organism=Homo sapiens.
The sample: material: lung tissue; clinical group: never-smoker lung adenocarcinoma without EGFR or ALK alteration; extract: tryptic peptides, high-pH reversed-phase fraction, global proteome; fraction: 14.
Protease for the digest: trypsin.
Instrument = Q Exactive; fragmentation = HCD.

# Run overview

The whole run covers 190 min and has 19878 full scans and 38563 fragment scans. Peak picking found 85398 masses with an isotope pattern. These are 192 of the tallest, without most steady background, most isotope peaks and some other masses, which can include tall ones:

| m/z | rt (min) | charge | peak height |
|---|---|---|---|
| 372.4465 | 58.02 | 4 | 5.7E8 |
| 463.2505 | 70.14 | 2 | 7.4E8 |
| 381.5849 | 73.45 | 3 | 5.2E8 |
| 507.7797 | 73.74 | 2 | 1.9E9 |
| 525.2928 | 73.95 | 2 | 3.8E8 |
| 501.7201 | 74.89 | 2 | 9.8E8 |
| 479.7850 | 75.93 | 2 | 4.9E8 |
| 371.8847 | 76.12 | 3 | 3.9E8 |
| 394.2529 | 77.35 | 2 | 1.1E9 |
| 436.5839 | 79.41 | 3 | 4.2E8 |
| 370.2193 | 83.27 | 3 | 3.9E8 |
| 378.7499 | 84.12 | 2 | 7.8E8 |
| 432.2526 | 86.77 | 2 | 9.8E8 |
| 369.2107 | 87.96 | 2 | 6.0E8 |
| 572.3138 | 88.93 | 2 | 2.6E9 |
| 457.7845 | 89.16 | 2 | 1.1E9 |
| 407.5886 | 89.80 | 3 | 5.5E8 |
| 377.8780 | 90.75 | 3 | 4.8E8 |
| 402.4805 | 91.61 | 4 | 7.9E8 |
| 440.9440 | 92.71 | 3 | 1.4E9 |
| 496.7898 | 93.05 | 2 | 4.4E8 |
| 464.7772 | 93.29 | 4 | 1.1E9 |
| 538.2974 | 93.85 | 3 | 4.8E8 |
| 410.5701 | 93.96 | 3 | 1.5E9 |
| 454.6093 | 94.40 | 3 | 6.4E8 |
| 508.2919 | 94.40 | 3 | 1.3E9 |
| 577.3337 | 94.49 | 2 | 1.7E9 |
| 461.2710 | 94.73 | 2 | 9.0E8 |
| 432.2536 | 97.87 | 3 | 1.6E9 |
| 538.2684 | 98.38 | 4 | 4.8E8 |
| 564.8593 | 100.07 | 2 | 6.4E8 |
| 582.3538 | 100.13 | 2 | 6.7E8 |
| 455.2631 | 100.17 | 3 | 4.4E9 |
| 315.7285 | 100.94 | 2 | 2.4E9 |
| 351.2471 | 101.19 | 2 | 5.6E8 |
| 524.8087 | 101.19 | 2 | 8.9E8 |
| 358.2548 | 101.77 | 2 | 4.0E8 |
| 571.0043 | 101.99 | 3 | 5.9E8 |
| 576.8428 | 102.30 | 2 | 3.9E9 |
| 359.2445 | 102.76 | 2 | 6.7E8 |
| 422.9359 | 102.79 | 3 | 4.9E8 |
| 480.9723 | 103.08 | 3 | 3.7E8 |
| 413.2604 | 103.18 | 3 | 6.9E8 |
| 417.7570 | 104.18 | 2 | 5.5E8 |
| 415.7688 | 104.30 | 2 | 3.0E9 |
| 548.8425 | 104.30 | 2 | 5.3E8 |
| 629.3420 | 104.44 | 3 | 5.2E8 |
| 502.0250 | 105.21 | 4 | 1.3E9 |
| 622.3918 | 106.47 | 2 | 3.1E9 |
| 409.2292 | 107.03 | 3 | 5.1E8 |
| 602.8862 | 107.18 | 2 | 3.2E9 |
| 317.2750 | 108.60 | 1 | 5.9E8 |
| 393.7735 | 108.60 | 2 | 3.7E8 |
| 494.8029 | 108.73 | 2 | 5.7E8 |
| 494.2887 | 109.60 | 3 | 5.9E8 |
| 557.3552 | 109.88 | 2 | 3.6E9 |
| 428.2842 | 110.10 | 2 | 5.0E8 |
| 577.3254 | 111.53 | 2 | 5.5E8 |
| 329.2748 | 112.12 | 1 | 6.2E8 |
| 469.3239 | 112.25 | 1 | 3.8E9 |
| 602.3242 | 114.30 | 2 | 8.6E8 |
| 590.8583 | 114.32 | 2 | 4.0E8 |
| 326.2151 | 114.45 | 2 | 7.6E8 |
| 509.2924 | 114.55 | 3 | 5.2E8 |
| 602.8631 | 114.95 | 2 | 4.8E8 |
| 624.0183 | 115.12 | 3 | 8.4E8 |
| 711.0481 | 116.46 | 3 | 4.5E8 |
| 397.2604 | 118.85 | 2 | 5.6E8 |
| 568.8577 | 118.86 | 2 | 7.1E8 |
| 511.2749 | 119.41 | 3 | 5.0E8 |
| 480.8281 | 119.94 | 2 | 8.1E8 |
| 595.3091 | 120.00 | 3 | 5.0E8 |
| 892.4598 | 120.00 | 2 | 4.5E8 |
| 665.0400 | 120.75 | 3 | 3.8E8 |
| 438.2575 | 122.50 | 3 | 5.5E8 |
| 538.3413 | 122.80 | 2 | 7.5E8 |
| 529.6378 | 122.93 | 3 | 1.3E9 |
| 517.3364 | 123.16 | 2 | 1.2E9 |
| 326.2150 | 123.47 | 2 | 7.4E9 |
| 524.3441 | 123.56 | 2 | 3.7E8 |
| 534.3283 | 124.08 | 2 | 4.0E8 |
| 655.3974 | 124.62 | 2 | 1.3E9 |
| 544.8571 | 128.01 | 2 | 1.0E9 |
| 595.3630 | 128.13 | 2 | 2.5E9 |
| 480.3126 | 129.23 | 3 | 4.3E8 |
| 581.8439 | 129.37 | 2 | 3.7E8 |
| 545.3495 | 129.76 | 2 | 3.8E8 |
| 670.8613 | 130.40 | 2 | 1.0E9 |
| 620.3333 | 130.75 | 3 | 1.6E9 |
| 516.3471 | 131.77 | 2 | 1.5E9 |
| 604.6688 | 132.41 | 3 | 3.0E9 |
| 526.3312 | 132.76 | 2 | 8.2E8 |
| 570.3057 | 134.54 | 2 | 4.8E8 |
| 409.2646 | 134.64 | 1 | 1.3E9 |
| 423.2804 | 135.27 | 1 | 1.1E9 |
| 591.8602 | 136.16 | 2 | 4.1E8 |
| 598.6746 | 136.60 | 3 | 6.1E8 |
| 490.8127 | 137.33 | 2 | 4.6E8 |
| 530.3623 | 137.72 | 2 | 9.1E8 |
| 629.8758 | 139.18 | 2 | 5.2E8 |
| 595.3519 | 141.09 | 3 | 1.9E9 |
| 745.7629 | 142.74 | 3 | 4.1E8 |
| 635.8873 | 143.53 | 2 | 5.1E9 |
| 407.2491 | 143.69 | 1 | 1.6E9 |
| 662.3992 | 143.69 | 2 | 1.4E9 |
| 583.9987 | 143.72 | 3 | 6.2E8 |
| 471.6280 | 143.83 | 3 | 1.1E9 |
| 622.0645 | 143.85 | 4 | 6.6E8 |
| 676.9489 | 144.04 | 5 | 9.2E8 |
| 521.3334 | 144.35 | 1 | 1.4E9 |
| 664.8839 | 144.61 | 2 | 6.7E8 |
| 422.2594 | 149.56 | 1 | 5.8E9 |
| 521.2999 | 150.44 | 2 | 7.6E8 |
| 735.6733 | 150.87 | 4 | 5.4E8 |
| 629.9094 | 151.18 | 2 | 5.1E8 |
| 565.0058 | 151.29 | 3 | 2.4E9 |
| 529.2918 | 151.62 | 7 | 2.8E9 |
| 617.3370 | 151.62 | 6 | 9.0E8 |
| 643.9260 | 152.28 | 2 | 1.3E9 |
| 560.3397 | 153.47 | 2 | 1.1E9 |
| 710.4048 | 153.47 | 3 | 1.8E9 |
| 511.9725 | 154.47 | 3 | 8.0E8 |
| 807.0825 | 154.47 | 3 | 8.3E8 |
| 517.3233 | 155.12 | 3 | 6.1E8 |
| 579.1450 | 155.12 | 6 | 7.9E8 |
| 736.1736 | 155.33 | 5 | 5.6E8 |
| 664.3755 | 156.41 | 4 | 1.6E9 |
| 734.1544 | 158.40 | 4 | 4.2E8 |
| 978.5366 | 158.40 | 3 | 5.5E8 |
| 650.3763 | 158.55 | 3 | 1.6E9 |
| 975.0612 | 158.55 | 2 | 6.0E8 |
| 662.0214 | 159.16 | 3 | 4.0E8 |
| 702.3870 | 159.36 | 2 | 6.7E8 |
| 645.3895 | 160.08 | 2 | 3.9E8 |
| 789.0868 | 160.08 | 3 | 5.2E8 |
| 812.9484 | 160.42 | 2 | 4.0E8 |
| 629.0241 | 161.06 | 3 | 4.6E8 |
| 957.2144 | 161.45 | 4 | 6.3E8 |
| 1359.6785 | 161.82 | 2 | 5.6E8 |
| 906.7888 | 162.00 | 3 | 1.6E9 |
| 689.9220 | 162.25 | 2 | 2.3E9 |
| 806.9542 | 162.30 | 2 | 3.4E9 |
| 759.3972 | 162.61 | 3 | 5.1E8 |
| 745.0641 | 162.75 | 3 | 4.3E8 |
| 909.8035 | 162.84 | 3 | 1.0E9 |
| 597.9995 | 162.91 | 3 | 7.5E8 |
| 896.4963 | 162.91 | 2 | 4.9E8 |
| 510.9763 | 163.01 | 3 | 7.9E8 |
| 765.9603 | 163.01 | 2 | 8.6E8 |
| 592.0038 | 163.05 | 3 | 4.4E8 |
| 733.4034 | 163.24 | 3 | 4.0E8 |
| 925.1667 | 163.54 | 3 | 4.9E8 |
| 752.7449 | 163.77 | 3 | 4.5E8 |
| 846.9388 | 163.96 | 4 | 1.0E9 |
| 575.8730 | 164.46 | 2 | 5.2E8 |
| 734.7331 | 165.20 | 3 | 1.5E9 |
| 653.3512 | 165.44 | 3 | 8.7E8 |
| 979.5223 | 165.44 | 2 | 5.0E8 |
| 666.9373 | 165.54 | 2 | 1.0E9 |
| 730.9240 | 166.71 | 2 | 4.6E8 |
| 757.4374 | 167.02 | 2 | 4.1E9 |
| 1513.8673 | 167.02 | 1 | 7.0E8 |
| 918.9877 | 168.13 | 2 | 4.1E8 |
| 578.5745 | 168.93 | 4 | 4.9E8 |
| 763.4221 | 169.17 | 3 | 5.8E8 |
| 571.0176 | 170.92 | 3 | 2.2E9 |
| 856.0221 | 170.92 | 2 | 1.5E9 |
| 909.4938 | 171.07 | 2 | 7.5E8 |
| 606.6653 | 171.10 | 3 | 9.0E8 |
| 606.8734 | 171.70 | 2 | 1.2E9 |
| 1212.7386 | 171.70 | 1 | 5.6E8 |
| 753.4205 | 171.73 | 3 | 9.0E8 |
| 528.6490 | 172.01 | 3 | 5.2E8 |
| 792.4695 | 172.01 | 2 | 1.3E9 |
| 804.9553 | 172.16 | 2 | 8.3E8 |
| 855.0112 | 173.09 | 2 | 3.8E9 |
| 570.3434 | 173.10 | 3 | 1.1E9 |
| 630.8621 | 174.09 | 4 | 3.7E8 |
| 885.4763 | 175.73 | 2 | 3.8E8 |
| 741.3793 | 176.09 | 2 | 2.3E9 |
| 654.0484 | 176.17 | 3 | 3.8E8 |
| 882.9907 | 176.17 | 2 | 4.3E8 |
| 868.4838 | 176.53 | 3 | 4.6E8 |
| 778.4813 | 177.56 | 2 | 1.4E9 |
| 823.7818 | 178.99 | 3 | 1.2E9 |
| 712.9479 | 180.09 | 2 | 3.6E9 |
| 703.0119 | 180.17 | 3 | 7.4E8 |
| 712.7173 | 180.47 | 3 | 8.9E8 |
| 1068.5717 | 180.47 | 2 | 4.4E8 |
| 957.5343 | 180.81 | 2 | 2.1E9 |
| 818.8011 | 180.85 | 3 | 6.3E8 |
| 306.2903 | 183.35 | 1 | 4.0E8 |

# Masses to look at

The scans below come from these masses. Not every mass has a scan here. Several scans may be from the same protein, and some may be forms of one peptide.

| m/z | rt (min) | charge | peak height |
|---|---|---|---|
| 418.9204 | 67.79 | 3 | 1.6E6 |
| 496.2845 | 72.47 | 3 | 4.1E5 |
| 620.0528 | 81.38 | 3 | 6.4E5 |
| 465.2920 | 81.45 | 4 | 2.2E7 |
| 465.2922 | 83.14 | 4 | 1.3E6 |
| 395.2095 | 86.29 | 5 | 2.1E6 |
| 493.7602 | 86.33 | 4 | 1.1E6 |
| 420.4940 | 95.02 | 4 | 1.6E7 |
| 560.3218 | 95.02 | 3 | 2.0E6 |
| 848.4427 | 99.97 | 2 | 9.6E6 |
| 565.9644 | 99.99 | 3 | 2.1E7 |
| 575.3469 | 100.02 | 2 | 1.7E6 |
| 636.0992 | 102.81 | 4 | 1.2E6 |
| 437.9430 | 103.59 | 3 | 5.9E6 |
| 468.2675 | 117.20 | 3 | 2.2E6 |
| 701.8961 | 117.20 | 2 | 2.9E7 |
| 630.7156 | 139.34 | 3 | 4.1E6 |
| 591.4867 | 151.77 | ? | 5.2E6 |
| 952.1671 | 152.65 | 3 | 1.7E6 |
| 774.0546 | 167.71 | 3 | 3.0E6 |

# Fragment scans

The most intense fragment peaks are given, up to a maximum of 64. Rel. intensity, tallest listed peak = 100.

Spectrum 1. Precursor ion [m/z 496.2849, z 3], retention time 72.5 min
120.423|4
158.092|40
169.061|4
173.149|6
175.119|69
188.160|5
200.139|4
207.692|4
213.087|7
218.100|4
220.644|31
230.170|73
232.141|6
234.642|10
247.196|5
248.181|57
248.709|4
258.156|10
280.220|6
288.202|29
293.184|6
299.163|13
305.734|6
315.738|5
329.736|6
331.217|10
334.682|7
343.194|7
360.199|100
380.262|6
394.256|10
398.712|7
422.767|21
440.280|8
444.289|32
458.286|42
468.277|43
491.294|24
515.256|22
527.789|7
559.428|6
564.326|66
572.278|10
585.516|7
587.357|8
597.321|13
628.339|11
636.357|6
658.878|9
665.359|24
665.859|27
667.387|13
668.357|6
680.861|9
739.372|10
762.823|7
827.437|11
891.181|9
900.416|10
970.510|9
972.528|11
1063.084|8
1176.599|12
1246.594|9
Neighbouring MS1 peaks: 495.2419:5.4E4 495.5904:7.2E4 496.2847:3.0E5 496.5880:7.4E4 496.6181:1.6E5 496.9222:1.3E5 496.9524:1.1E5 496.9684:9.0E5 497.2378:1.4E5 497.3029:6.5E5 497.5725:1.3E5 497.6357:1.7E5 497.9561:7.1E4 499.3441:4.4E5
Rank 1: [TMT6plex]-K[TMT6plex]AEGAPN[Deamidated]QGR (almost certain, 99%)
Source protein: Ribosome-binding protein 1 (RRBP1, Q9P2E9)
Fragment annotation: 360.199 y3 | 230.170 tag ion | 175.119 y1 | 564.326 b7^2+ | 458.286 b5^2+ | 158.092 y1-17 | 422.767 b4^2+ | 394.256 b3^2+ | 572.278 y5 | 900.416 y9 | 329.736 b2^2+ | 232.141 y2 | 559.428 a1

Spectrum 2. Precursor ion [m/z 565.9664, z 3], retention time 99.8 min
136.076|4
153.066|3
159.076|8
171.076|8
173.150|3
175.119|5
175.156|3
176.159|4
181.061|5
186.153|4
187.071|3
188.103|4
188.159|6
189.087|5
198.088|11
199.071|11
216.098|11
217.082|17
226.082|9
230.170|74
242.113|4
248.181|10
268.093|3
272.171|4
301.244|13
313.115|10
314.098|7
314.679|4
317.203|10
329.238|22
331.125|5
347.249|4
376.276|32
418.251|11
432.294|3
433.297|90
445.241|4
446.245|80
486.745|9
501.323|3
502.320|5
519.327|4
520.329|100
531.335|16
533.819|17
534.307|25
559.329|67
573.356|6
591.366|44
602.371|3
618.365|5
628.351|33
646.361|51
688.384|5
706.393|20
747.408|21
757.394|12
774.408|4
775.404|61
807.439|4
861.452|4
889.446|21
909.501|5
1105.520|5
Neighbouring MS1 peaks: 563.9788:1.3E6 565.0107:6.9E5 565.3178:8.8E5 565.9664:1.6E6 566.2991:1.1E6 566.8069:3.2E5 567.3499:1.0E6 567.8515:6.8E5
Rank 1: [TMT6plex]-SEISENTDASGK[TMT6plex] (almost certain, 99%)
Source protein: LIM domain and actin-binding protein 1 (LIMA1, Q9UHB6)
Fragment annotation: 520.329 y3 | 433.297 y2 | 446.245 b2 | 230.170 tag ion | 559.329 b3 | 775.404 b5 | 646.361 b4 | 591.366 y4 | 628.351 b4-18 | 376.276 y1 | 889.446 b6 | 747.408 a5 | 706.393 y5 | 217.082 int SE | 531.335 a3 | 757.394 b5-18 | 199.071 int SE-18 | 216.098 int NT | 198.088 int NT-18 | 418.251 a2 | 313.115 int SEN-18 | 317.203 b1 | 159.076 int AS | 573.356 y4-18 | 502.320 y3-18 | 189.087 int SE-28 | 1105.520 b8 | 331.125 int SEN | 618.365 a4 | 688.384 y5-18 | 807.439 y6 | 861.452 a6 | 188.103 int NT-28 | 187.071 int DA

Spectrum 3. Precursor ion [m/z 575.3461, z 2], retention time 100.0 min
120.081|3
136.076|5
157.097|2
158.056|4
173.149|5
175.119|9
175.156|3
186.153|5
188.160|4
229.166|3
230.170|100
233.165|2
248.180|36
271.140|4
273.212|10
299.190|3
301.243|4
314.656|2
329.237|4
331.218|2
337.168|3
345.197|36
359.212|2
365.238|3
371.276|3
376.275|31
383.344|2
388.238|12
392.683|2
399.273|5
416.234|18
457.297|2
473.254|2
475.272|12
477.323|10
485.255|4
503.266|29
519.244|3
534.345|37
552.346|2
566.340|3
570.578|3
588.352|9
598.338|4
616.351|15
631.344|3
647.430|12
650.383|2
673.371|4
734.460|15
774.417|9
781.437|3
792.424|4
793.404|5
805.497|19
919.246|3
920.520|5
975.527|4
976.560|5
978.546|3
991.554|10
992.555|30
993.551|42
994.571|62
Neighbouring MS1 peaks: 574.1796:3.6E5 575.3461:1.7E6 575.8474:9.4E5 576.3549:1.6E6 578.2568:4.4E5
Rank 1: [TMT6plex]-DASIGTK[TMT6plex] (almost certain, 99%)
Source protein: Inter-alpha-trypsin inhibitor heavy chain H3 (ITIH3, Q06033)
Fragment annotation: 230.170 tag ion | 534.345 y3 | 345.197 b1 | 376.275 y1 | 503.266 b3 | 805.497 y6 | 416.234 b2 | 616.351 b4 | 734.460 y5 | 475.272 a3 | 388.238 a2 | 647.430 y4 | 477.323 y2 | 588.352 a4 | 774.417 b6 | 485.255 b3-18 | 673.371 b5 | 598.338 b4-18 | 566.340 precursor-18^2+

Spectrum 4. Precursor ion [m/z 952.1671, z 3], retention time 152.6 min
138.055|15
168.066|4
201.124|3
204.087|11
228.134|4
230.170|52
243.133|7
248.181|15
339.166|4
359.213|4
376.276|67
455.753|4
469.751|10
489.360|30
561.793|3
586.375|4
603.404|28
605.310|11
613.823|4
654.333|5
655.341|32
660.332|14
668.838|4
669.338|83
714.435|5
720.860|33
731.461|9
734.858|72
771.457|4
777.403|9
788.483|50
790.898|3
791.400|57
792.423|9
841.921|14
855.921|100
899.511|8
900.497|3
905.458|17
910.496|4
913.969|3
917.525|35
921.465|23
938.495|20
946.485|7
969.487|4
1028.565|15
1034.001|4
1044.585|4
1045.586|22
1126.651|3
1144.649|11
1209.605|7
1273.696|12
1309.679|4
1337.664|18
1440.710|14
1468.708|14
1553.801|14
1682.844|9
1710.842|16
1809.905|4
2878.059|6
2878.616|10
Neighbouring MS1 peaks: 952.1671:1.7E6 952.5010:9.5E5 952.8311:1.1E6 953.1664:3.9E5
Rank 1: [TMT6plex]-EFRFEPSSQMIEVQEGQNLK[TMT6plex] (almost certain, 99%)
Source protein: BOS complex subunit NOMO1 (NOMO1, Q15155) (or a close relative)
Fragment annotation: 855.921 b12^2+ | 669.338 b9^2+ | 734.858 b10^2+ | 376.276 y1 | 791.400 b11^2+ | 230.170 tag ion | 788.483 y5 | 917.525 y6 | 489.360 y2 | 603.404 y3 | 921.465 b5-17 | 1045.586 y7 | 938.495 b5 | 1337.664 b9 | 905.458 b13^2+ | 1710.842 b12 | 1028.565 y7-17 | 660.332 b9-18^2+ | 1440.710 a10 | 1468.708 b10 | 1273.696 y9 | 1144.649 y8 | 605.310 b8^2+ | 469.751 b5^2+ | 1682.844 a12 | 731.461 y4 | 792.423 b4-17 | 899.511 y6-18 | 1209.605 b8 | 946.485 precursor-17^3+ | 243.133 int IE | 714.435 y4-17 | 1309.679 a9 | 969.487 b14^2+ | 910.496 a5 | 359.213 b1 | 1034.001 b15^2+ | 771.457 y5-17 | 1809.905 b13 | 586.375 y3-17 | 228.134 int VQ | 900.497 y6-17 | 561.793 b7^2+ | 1126.651 y8-18

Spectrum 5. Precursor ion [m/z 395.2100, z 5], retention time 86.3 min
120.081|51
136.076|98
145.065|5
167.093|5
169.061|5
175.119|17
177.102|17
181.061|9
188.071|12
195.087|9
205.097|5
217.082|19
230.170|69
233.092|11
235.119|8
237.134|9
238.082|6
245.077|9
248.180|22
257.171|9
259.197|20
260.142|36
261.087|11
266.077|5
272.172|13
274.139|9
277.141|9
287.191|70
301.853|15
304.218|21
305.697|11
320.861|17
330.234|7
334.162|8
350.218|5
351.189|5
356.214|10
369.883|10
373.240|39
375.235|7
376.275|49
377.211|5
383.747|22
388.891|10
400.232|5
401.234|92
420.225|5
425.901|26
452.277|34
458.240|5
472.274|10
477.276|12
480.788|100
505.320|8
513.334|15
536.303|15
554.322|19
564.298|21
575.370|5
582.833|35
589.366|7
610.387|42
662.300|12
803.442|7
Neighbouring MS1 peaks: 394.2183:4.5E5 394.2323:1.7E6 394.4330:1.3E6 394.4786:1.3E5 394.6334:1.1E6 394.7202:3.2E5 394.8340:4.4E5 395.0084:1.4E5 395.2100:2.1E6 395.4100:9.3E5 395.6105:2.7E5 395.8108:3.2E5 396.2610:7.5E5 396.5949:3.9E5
Rank 1: [TMT6plex]-GNYDEGFGHRPHK[TMT6plex] (almost certain, 99%)
Source protein: LIM domain and actin-binding protein 1 (LIMA1, Q9UHB6)
Fragment annotation: 480.788 y6^2+ | 136.076 Imm-Y | 401.234 b2 | 287.191 b1 | 230.170 tag ion | 120.081 Imm-F | 376.275 y1 | 610.387 y3 | 373.240 a2 | 582.833 y8^2+ | 452.277 y5^2+ | 383.747 y4^2+ | 564.298 b3 | 259.197 a1 | 217.082 int DE-28 | 554.322 y7^2+ | 177.102 int GF-28 | 320.861 y6^3+ | 513.334 y2 | 301.853 y5^3+ | 536.303 a3 | 662.300 b4-17 | 305.697 y3^2+ | 472.274 y6-17^2+ | 369.883 y7^3+ | 388.891 y8^3+ | 195.087 int GH | 245.077 int DE | 257.171 y2^2+ | 235.119 int PH | 375.235 y4-17^2+ | 205.097 int GF | 351.189 int GHR | 167.093 int GH-28

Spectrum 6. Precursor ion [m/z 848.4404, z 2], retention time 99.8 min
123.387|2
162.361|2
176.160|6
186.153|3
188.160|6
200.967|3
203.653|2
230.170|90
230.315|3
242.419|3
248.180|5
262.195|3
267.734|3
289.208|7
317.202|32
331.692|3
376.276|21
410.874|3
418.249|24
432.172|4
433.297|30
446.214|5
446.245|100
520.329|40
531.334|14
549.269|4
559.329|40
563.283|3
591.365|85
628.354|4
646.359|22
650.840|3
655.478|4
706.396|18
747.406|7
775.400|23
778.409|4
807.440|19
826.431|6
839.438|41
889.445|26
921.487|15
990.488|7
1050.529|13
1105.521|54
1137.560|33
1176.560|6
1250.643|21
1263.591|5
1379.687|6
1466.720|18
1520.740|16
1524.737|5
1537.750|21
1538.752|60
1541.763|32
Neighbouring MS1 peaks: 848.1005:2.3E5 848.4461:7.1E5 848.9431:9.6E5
Same neutral mass as scan 2, in a different charge state and at about the same time. Shared peaks include scan 2's b6, b8, y1, y2, y3, y4, y5 and y6.
Rank 1: [TMT6plex]-SEISENTDASGK[TMT6plex] (almost certain, 99%)
Source protein: LIM domain and actin-binding protein 1 (LIMA1, Q9UHB6)
Fragment annotation: 446.245 b2 | 230.170 tag ion | 591.365 y4 | 1105.521 b8 | 839.438 precursor-18^2+ | 559.329 b3 | 520.329 y3 | 1137.560 y9 | 317.202 b1 | 433.297 y2 | 889.445 b6 | 418.249 a2 | 775.400 b5 | 646.359 b4 | 376.276 y1 | 1250.643 y10 | 807.440 y6 | 706.396 y5 | 921.487 y7 | 531.334 a3 | 1050.529 y8 | 289.208 a1 | 990.488 b7 | 747.406 a5 | 1379.687 y11 | 1176.560 b9 | 1263.591 b10 | 628.354 b4-18 | 432.172 int SENT

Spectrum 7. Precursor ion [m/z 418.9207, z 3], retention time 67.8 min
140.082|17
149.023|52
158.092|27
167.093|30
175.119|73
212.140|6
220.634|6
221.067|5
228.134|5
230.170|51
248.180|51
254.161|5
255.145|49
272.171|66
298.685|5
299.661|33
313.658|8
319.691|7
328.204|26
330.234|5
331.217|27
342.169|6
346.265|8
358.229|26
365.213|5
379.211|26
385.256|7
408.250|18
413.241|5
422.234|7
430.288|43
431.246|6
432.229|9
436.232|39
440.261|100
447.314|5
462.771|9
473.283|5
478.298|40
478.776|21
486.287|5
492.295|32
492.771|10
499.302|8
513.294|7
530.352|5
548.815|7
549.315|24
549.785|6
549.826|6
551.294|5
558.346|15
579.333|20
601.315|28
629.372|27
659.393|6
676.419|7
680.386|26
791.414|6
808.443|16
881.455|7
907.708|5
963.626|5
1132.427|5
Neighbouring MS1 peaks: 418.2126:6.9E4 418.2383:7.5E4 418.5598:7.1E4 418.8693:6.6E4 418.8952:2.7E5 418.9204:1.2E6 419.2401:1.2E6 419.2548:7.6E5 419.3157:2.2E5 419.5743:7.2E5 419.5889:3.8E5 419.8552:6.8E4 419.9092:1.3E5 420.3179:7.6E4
Rank 1: [TMT6plex]-TVQTRPAPR (almost certain, 99%)
Source protein: Spindle and centriole-associated protein 1 (SPICE1, Q8N0Z3)
Fragment annotation: 440.261 y4 | 175.119 y1 | 272.171 y2 | 230.170 tag ion | 255.145 y2-17 | 430.288 b2 | 492.295 b7^2+ | 158.092 y1-17 | 331.217 b1 | 680.386 y6-17 | 579.333 y5-17 | 408.250 b5^2+ | 808.443 y7-17 | 558.346 b3 | 462.771 y8^2+ | 220.634 y4^2+ | 659.393 b4 | 298.685 y5^2+ | 254.161 y2-18 | 228.134 int VQ | 413.241 y7^2+ | 530.352 a3

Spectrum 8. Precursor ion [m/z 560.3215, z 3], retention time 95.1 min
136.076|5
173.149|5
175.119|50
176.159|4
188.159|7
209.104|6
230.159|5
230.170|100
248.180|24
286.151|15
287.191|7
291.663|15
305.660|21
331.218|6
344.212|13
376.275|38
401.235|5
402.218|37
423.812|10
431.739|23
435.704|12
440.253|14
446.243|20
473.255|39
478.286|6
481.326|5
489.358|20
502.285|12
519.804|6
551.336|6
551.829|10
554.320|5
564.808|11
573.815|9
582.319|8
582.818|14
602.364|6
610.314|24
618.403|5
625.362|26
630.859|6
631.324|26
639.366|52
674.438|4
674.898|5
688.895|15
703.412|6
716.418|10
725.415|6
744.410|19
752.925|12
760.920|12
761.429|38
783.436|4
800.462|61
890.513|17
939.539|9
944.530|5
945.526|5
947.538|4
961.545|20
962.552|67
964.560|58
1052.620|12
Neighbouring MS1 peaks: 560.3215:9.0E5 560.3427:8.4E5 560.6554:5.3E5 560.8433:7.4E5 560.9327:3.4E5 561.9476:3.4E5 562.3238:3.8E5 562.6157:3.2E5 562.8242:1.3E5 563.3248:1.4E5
Rank 1: [TMT6plex]-GDAHLRPTSLVQR (almost certain, 99%)
Source protein: 182 kDa tankyrase-1-binding protein (TNKS1BP1, Q9C0C2)
Fragment annotation: 230.170 tag ion | 800.462 y7 | 639.366 b10^2+ | 175.119 y1 | 473.255 b3 | 402.218 b2 | 610.314 b4 | 431.739 b6-17^2+ | 305.660 b4^2+ | 744.410 b12-17^2+ | 688.895 b11^2+ | 286.151 y2-17 | 582.818 b9^2+ | 440.253 b6^2+ | 1052.620 y9-17 | 752.925 b12^2+ | 573.815 b9-18^2+ | 939.539 y8-17 | 582.319 a4 | 287.191 b1 | 602.364 y5 | 209.104 int AH | 703.412 y6 | 478.286 int AHLR | 554.320 precursor-18^3+ | 783.436 y7-17

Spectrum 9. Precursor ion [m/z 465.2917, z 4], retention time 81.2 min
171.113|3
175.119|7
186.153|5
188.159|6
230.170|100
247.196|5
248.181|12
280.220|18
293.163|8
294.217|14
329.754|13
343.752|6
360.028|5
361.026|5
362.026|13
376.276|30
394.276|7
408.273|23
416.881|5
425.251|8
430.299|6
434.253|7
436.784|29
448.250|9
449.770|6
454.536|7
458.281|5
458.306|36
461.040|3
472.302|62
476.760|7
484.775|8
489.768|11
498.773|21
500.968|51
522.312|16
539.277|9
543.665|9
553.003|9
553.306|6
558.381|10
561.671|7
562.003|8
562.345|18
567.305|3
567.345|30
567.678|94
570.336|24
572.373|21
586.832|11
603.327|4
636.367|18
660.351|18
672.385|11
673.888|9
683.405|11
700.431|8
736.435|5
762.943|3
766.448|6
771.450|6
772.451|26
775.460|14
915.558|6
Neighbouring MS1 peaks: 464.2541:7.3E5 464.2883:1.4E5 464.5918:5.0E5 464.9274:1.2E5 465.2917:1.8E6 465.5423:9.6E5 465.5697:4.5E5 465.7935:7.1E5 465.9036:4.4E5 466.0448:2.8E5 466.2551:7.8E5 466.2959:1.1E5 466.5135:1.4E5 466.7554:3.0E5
Rank 1: [TMT6plex]-K[TMT6plex]VEGAPTQGRK[TMT6plex] (almost certain, 99%)
Source protein: Ribosome-binding protein 1 (RRBP1, Q9P2E9)
Fragment annotation: 230.170 tag ion | 472.302 b5^2+ | 376.276 y1 | 436.784 b4^2+ | 408.273 b3^2+ | 572.373 y3-17 | 636.367 y10^2+ | 562.345 b7-18^2+ | 522.312 y8^2+ | 294.217 b1^2+ | 586.832 y9^2+ | 700.431 y4-17 | 449.770 y6-17^2+ | 915.558 y6 | 343.752 b2^2+ | 458.281 y6^2+ | 461.040 precursor-17^4+

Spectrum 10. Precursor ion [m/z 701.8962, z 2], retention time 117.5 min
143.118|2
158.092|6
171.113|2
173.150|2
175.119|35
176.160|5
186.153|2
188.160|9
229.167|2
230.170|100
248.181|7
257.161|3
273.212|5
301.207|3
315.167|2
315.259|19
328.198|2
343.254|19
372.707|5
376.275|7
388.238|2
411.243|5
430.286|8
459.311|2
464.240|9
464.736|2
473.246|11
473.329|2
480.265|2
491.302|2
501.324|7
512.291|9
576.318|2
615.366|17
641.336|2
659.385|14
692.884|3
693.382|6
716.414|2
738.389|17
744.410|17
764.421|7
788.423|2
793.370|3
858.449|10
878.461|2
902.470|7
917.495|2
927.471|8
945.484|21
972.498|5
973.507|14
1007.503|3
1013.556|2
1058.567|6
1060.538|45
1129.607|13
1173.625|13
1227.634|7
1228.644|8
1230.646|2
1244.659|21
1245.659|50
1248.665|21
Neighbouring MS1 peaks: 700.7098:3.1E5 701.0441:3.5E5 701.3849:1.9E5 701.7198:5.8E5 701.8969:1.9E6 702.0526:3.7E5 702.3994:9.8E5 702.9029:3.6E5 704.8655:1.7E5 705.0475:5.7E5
Rank 1: [TMT6plex]-ISANENSLAVR (almost certain, 99%)
Source protein: LIM domain and actin-binding protein 1 (LIMA1, Q9UHB6)
Fragment annotation: 230.170 tag ion | 1060.538 y10 | 175.119 y1 | 945.484 b7 | 315.259 a1 | 343.254 b1 | 744.410 b5 | 615.366 b4 | 659.385 y6 | 973.507 y9 | 1129.607 b9 | 858.449 b6 | 430.286 b2 | 927.471 b7-18 | 902.470 y8 | 501.324 b3 | 693.382 precursor-17^2+ | 1058.567 b8 | 158.092 y1-17 | 257.161 y2-17 | 692.884 precursor-18^2+ | 473.329 a3 | 788.423 y7 | 716.414 a5 | 917.495 a7 | 143.118 int AV-28 | 171.113 int AV | 328.198 y3-17 | 315.167 int NSL

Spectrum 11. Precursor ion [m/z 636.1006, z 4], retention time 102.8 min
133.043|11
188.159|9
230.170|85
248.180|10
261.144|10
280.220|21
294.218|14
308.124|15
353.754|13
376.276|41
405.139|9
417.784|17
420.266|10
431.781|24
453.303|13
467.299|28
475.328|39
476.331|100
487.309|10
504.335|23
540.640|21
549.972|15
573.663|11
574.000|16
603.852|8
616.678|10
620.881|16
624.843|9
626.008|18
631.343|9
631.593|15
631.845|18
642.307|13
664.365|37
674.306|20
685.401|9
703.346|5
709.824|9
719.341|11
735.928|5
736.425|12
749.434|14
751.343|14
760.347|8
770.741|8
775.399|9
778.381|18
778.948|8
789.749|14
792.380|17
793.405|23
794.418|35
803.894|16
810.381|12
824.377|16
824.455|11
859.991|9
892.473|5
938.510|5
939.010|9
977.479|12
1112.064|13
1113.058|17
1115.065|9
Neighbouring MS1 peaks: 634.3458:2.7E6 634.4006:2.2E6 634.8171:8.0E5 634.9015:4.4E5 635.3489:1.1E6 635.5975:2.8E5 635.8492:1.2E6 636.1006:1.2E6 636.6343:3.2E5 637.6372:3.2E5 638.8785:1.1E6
Rank 1: [TMT6plex]-K[TMT6plex]FQAPARETC[Carbamidomethyl]VEC[Carbamidomethyl]QK[TMT6plex] isolated at M+2 (almost certain, 99%)
Source protein: LIM domain and actin-binding protein 1 (LIMA1, Q9UHB6)
Fragment annotation: 230.170 tag ion | 376.276 y1 | 664.365 y3 | 467.299 b4^2+ | 431.781 b3^2+ | 793.405 y4 | 504.335 y2 | 631.845 precursor-17^4+ 13C2 | 626.008 b12^3+ | 803.894 y11^2+ | 620.881 b7-17^2+ | 631.593 precursor-17^4+ 13C | 549.972 b10^3+ | 294.218 b1^2+ | 736.425 b9-17^2+ 13C | 824.455 b10^2+ | 133.043 Imm-C(cam) | 487.309 y2-17 | 631.343 precursor-17^4+ | 775.399 y4-18 | 939.010 b12^2+ 13C | 685.401 b8-17^2+ | 735.928 b9-17^2+ | 892.473 y5 | 938.510 b12^2+

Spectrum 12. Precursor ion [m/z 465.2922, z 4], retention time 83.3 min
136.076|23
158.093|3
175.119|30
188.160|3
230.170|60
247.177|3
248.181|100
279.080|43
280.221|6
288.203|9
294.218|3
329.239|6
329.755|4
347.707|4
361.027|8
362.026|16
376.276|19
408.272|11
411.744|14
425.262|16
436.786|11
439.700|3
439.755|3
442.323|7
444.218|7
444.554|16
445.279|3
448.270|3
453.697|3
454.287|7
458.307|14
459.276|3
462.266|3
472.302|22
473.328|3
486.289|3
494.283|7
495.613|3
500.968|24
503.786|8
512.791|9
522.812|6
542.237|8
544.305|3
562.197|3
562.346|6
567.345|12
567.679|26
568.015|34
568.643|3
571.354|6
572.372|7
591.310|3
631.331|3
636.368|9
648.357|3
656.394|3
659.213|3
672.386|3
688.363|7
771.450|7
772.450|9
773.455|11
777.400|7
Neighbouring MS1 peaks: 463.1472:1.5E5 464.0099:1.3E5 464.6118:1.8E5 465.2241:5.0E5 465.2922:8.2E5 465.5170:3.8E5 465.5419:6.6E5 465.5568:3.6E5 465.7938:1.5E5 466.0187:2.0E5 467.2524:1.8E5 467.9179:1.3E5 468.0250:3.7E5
The same precursor as scan 9, but 2 min later. Recurring here: scan 9's b1^2+, b3^2+, b4^2+, b5^2+, y1 and y10^2+.
Rank 1: [TMT6plex]-K[TMT6plex]VEGAPTQGRK[TMT6plex] (highly likely, 90%)
Source protein: Ribosome-binding protein 1 (RRBP1, Q9P2E9)
Fragment annotation: 230.170 tag ion | 472.302 b5^2+ | 376.276 y1 | 436.786 b4^2+ | 408.272 b3^2+ | 636.368 y10^2+ | 572.372 y3-17 | 571.354 b7^2+ | 562.346 b7-18^2+ | 294.218 b1^2+

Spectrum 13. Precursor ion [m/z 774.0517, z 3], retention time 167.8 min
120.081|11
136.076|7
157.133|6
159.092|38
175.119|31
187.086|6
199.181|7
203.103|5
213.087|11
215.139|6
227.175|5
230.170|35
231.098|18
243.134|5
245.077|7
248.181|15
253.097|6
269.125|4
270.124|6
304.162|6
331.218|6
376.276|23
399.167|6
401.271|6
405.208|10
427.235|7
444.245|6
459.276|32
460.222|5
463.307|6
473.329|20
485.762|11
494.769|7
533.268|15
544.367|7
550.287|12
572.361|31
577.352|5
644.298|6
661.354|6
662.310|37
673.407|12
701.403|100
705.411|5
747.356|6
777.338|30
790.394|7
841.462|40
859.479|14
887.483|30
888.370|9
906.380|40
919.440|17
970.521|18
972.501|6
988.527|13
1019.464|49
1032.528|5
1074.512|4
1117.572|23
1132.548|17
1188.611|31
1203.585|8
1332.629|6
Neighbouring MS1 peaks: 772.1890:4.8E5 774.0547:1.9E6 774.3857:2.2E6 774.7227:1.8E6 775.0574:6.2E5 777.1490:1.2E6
Rank 1: [TMT6plex]-TQLEWTEAILEDEQTQ[Deamidated]R (almost certain, 98%)
Source protein: Ribosome-binding protein 1 (RRBP1, Q9P2E9)
Fragment annotation: 701.403 b4 | 1019.464 y8 | 906.380 y7 | 159.092 Imm-W | 662.310 y5 | 230.170 tag ion | 459.276 b2 | 572.361 b3 | 175.119 y1 | 1188.611 b8 | 887.483 b5 | 777.338 y6 | 1117.572 b7 | 970.521 b6-18 | 231.098 int TE | 1132.548 y9 | 533.268 y4 | 988.527 b6 | 673.407 a4 | 213.087 int TE-18 | 405.208 y3 | 888.370 y7-18 | 1203.585 y10 | 199.181 int IL-28 | 544.367 a3 | 245.077 int ED | 331.218 b1 | 215.139 int LE-28 | 304.162 y2 | 1332.629 y11 | 644.298 y5-18 | 243.134 int LE | 203.103 int TE-28 | 227.175 int IL

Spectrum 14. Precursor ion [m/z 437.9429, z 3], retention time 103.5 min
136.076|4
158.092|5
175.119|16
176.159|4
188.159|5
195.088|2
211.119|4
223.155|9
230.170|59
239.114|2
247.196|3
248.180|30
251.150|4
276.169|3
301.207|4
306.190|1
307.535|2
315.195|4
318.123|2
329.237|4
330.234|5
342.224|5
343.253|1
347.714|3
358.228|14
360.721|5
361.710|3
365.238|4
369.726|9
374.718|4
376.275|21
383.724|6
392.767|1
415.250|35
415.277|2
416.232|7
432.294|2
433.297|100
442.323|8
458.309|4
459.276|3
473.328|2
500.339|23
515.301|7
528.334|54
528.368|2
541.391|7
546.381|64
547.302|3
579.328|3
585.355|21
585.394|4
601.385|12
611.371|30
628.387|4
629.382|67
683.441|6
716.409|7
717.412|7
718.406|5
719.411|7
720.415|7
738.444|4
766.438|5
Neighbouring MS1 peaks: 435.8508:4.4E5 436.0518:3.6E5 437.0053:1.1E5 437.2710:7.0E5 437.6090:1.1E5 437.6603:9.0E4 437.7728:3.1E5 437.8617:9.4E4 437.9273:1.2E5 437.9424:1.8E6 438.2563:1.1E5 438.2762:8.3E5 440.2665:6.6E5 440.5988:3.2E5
Rank 1: [TMT6plex]-QGLTHLGK[TMT6plex] (almost certain, 99%)
Source protein: 26S proteasome non-ATPase regulatory subunit 2 (PSMD2, Q13200)
Fragment annotation: 433.297 y2 | 629.382 b4 | 546.381 y3 | 230.170 tag ion | 528.334 b3 | 415.250 b2 | 611.371 b4-18 | 500.339 a3 | 376.275 y1 | 358.228 b1 | 601.385 a4 | 223.155 int HL-28 | 383.724 b5^2+ | 683.441 y4 | 342.224 y4^2+ | 766.438 b5 | 330.234 a1 | 374.718 b5-18^2+ | 211.119 int TH-28 | 251.150 int HL | 738.444 a5 | 528.368 y3-18 | 239.114 int TH

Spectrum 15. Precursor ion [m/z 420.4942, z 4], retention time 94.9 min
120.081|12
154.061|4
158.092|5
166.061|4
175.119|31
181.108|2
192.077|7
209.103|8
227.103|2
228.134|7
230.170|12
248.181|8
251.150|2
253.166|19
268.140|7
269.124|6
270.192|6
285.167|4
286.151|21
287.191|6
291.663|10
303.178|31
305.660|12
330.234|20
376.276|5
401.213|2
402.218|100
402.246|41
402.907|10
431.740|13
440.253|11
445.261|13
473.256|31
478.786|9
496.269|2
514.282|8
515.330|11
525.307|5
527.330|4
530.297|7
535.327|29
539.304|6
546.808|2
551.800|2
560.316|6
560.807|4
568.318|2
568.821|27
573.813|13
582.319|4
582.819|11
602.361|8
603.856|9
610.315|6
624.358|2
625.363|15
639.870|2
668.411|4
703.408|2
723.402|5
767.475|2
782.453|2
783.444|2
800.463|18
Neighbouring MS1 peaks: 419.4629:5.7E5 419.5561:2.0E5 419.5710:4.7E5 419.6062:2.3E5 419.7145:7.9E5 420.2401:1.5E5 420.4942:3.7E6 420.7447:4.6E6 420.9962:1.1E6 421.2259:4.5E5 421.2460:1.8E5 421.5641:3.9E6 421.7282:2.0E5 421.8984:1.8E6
Same neutral mass as scan 8, at another charge and at about the same time. Shared peaks include that scan's b4, b4^2+, b6^2+, b9^2+, y1, y5, y6 and y7.
Rank 1: [TMT6plex]-GDAHLRPTSLVQR (almost certain, 99%)
Source protein: 182 kDa tankyrase-1-binding protein (TNKS1BP1, Q9C0C2)
Fragment annotation: 402.218 b2 | 402.246 y3 | 175.119 y1 | 303.178 y2 | 473.256 b3 | 535.327 y9^2+ | 286.151 y2-17 | 800.463 y7 | 431.740 b6-17^2+ | 573.813 b9-18^2+ | 445.261 a3 | 230.170 tag ion | 305.660 b4^2+ | 582.819 b9^2+ | 515.330 y4 | 440.253 b6^2+ | 402.907 y10^3+ | 478.786 y8^2+ | 603.856 y10^2+ | 602.361 y5 | 209.103 int AH | 228.134 int VQ | 530.297 b8-18^2+ | 287.191 b1 | 610.315 b4 | 539.304 b8^2+ | 270.192 int LR | 723.402 b5 | 158.092 y1-17 | 582.319 a4 | 285.167 y2-18 | 181.108 int AH-28 | 251.150 int HL | 782.453 y7-18 | 703.408 y6

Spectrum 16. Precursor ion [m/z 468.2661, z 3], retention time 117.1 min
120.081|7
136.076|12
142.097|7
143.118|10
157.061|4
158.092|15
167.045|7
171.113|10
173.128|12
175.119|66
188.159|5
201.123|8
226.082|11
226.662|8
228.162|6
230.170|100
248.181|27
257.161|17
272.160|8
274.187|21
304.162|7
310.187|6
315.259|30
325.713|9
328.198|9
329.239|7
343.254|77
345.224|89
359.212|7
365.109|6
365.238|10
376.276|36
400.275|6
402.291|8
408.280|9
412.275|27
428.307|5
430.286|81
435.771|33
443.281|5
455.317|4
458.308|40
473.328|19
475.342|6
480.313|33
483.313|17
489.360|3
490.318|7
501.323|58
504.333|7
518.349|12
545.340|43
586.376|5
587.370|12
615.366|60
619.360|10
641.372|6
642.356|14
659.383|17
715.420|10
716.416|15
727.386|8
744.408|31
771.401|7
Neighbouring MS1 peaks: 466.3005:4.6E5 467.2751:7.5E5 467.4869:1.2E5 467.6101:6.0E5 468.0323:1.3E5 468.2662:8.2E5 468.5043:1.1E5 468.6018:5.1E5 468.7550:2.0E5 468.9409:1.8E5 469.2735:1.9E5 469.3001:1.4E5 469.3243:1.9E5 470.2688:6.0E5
The same neutral mass as scan 10, in a different charge state and at about the same time. Recurring here: scan 10's b1, b2, b3, b4, b5, y1 and y6.
Rank 1: [TMT6plex]-ISANENSLAVR (almost certain, 99%)
Source protein: LIM domain and actin-binding protein 1 (LIMA1, Q9UHB6)
Fragment annotation: 230.170 tag ion | 345.224 y3 | 430.286 b2 | 343.254 b1 | 175.119 y1 | 615.366 b4 | 501.323 b3 | 545.340 y5 | 458.308 y4 | 744.408 b5 | 315.259 a1 | 412.275 b2-18 | 274.187 y2 | 473.328 a3 | 257.161 y2-17 | 483.313 b3-18 | 659.383 y6 | 158.092 y1-17 | 716.416 a5 | 642.356 y6-17 | 173.128 int SL-28 | 587.370 a4 | 143.118 int AV-28 | 171.113 int AV | 328.198 y3-17 | 201.123 int SL | 272.160 int SLA | 727.386 b5-17 | 402.291 a2 | 771.401 y7-17 | 641.372 y6-18

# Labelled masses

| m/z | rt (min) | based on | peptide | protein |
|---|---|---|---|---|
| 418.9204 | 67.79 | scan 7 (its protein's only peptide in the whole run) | [TMT6plex]-TVQTRPAPR | SPICE1 (rests on one peptide) |
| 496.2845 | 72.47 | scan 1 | [TMT6plex]-K[TMT6plex]AEGAPN[Deamidated]QGR | RRBP1 |
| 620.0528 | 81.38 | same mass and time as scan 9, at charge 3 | [TMT6plex]-K[TMT6plex]VEGAPTQGRK[TMT6plex] | RRBP1 |
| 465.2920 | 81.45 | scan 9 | [TMT6plex]-K[TMT6plex]VEGAPTQGRK[TMT6plex] | RRBP1 |
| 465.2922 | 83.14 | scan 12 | [TMT6plex]-K[TMT6plex]VEGAPTQGRK[TMT6plex] | RRBP1 |
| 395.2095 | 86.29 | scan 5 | [TMT6plex]-GNYDEGFGHRPHK[TMT6plex] | LIMA1 |
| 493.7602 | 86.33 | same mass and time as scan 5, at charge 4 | [TMT6plex]-GNYDEGFGHRPHK[TMT6plex] | LIMA1 |
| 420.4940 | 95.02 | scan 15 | [TMT6plex]-GDAHLRPTSLVQR | TNKS1BP1 |
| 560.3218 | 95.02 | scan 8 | [TMT6plex]-GDAHLRPTSLVQR | TNKS1BP1 |
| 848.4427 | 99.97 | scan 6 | [TMT6plex]-SEISENTDASGK[TMT6plex] | LIMA1 |
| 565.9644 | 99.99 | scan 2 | [TMT6plex]-SEISENTDASGK[TMT6plex] | LIMA1 |
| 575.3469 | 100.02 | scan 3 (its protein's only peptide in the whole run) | [TMT6plex]-DASIGTK[TMT6plex] | ITIH3 (rests on one peptide) |
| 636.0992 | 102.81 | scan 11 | [TMT6plex]-K[TMT6plex]FQAPARETC[Carbamidomethyl]VEC[Carbamidomethyl]QK[TMT6plex] isolated at M+2 | LIMA1 |
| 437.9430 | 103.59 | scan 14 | [TMT6plex]-QGLTHLGK[TMT6plex] | PSMD2 |
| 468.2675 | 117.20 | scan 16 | [TMT6plex]-ISANENSLAVR | LIMA1 |
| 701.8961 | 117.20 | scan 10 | [TMT6plex]-ISANENSLAVR | LIMA1 |
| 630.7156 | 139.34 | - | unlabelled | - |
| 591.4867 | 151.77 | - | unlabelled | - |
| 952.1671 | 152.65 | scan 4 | [TMT6plex]-EFRFEPSSQMIEVQEGQNLK[TMT6plex] | NOMO1 (or a close relative) |
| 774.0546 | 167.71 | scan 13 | [TMT6plex]-TQLEWTEAILEDEQTQ[Deamidated]R | RRBP1 |

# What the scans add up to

- Scans 1, 9, 12 and 13: 3 peptides of Ribosome-binding protein 1 (RRBP1, Q9P2E9). These scans cover residues 211-220, 281-291 and 1292-1308 of its 1410 residues.
- Scans 2, 5, 6, 10, 11 and 16: 4 peptides of LIM domain and actin-binding protein 1 (LIMA1, Q9UHB6). These scans cover residues 175-186, 325-335, 381-395 and 450-462 of its 759 residues.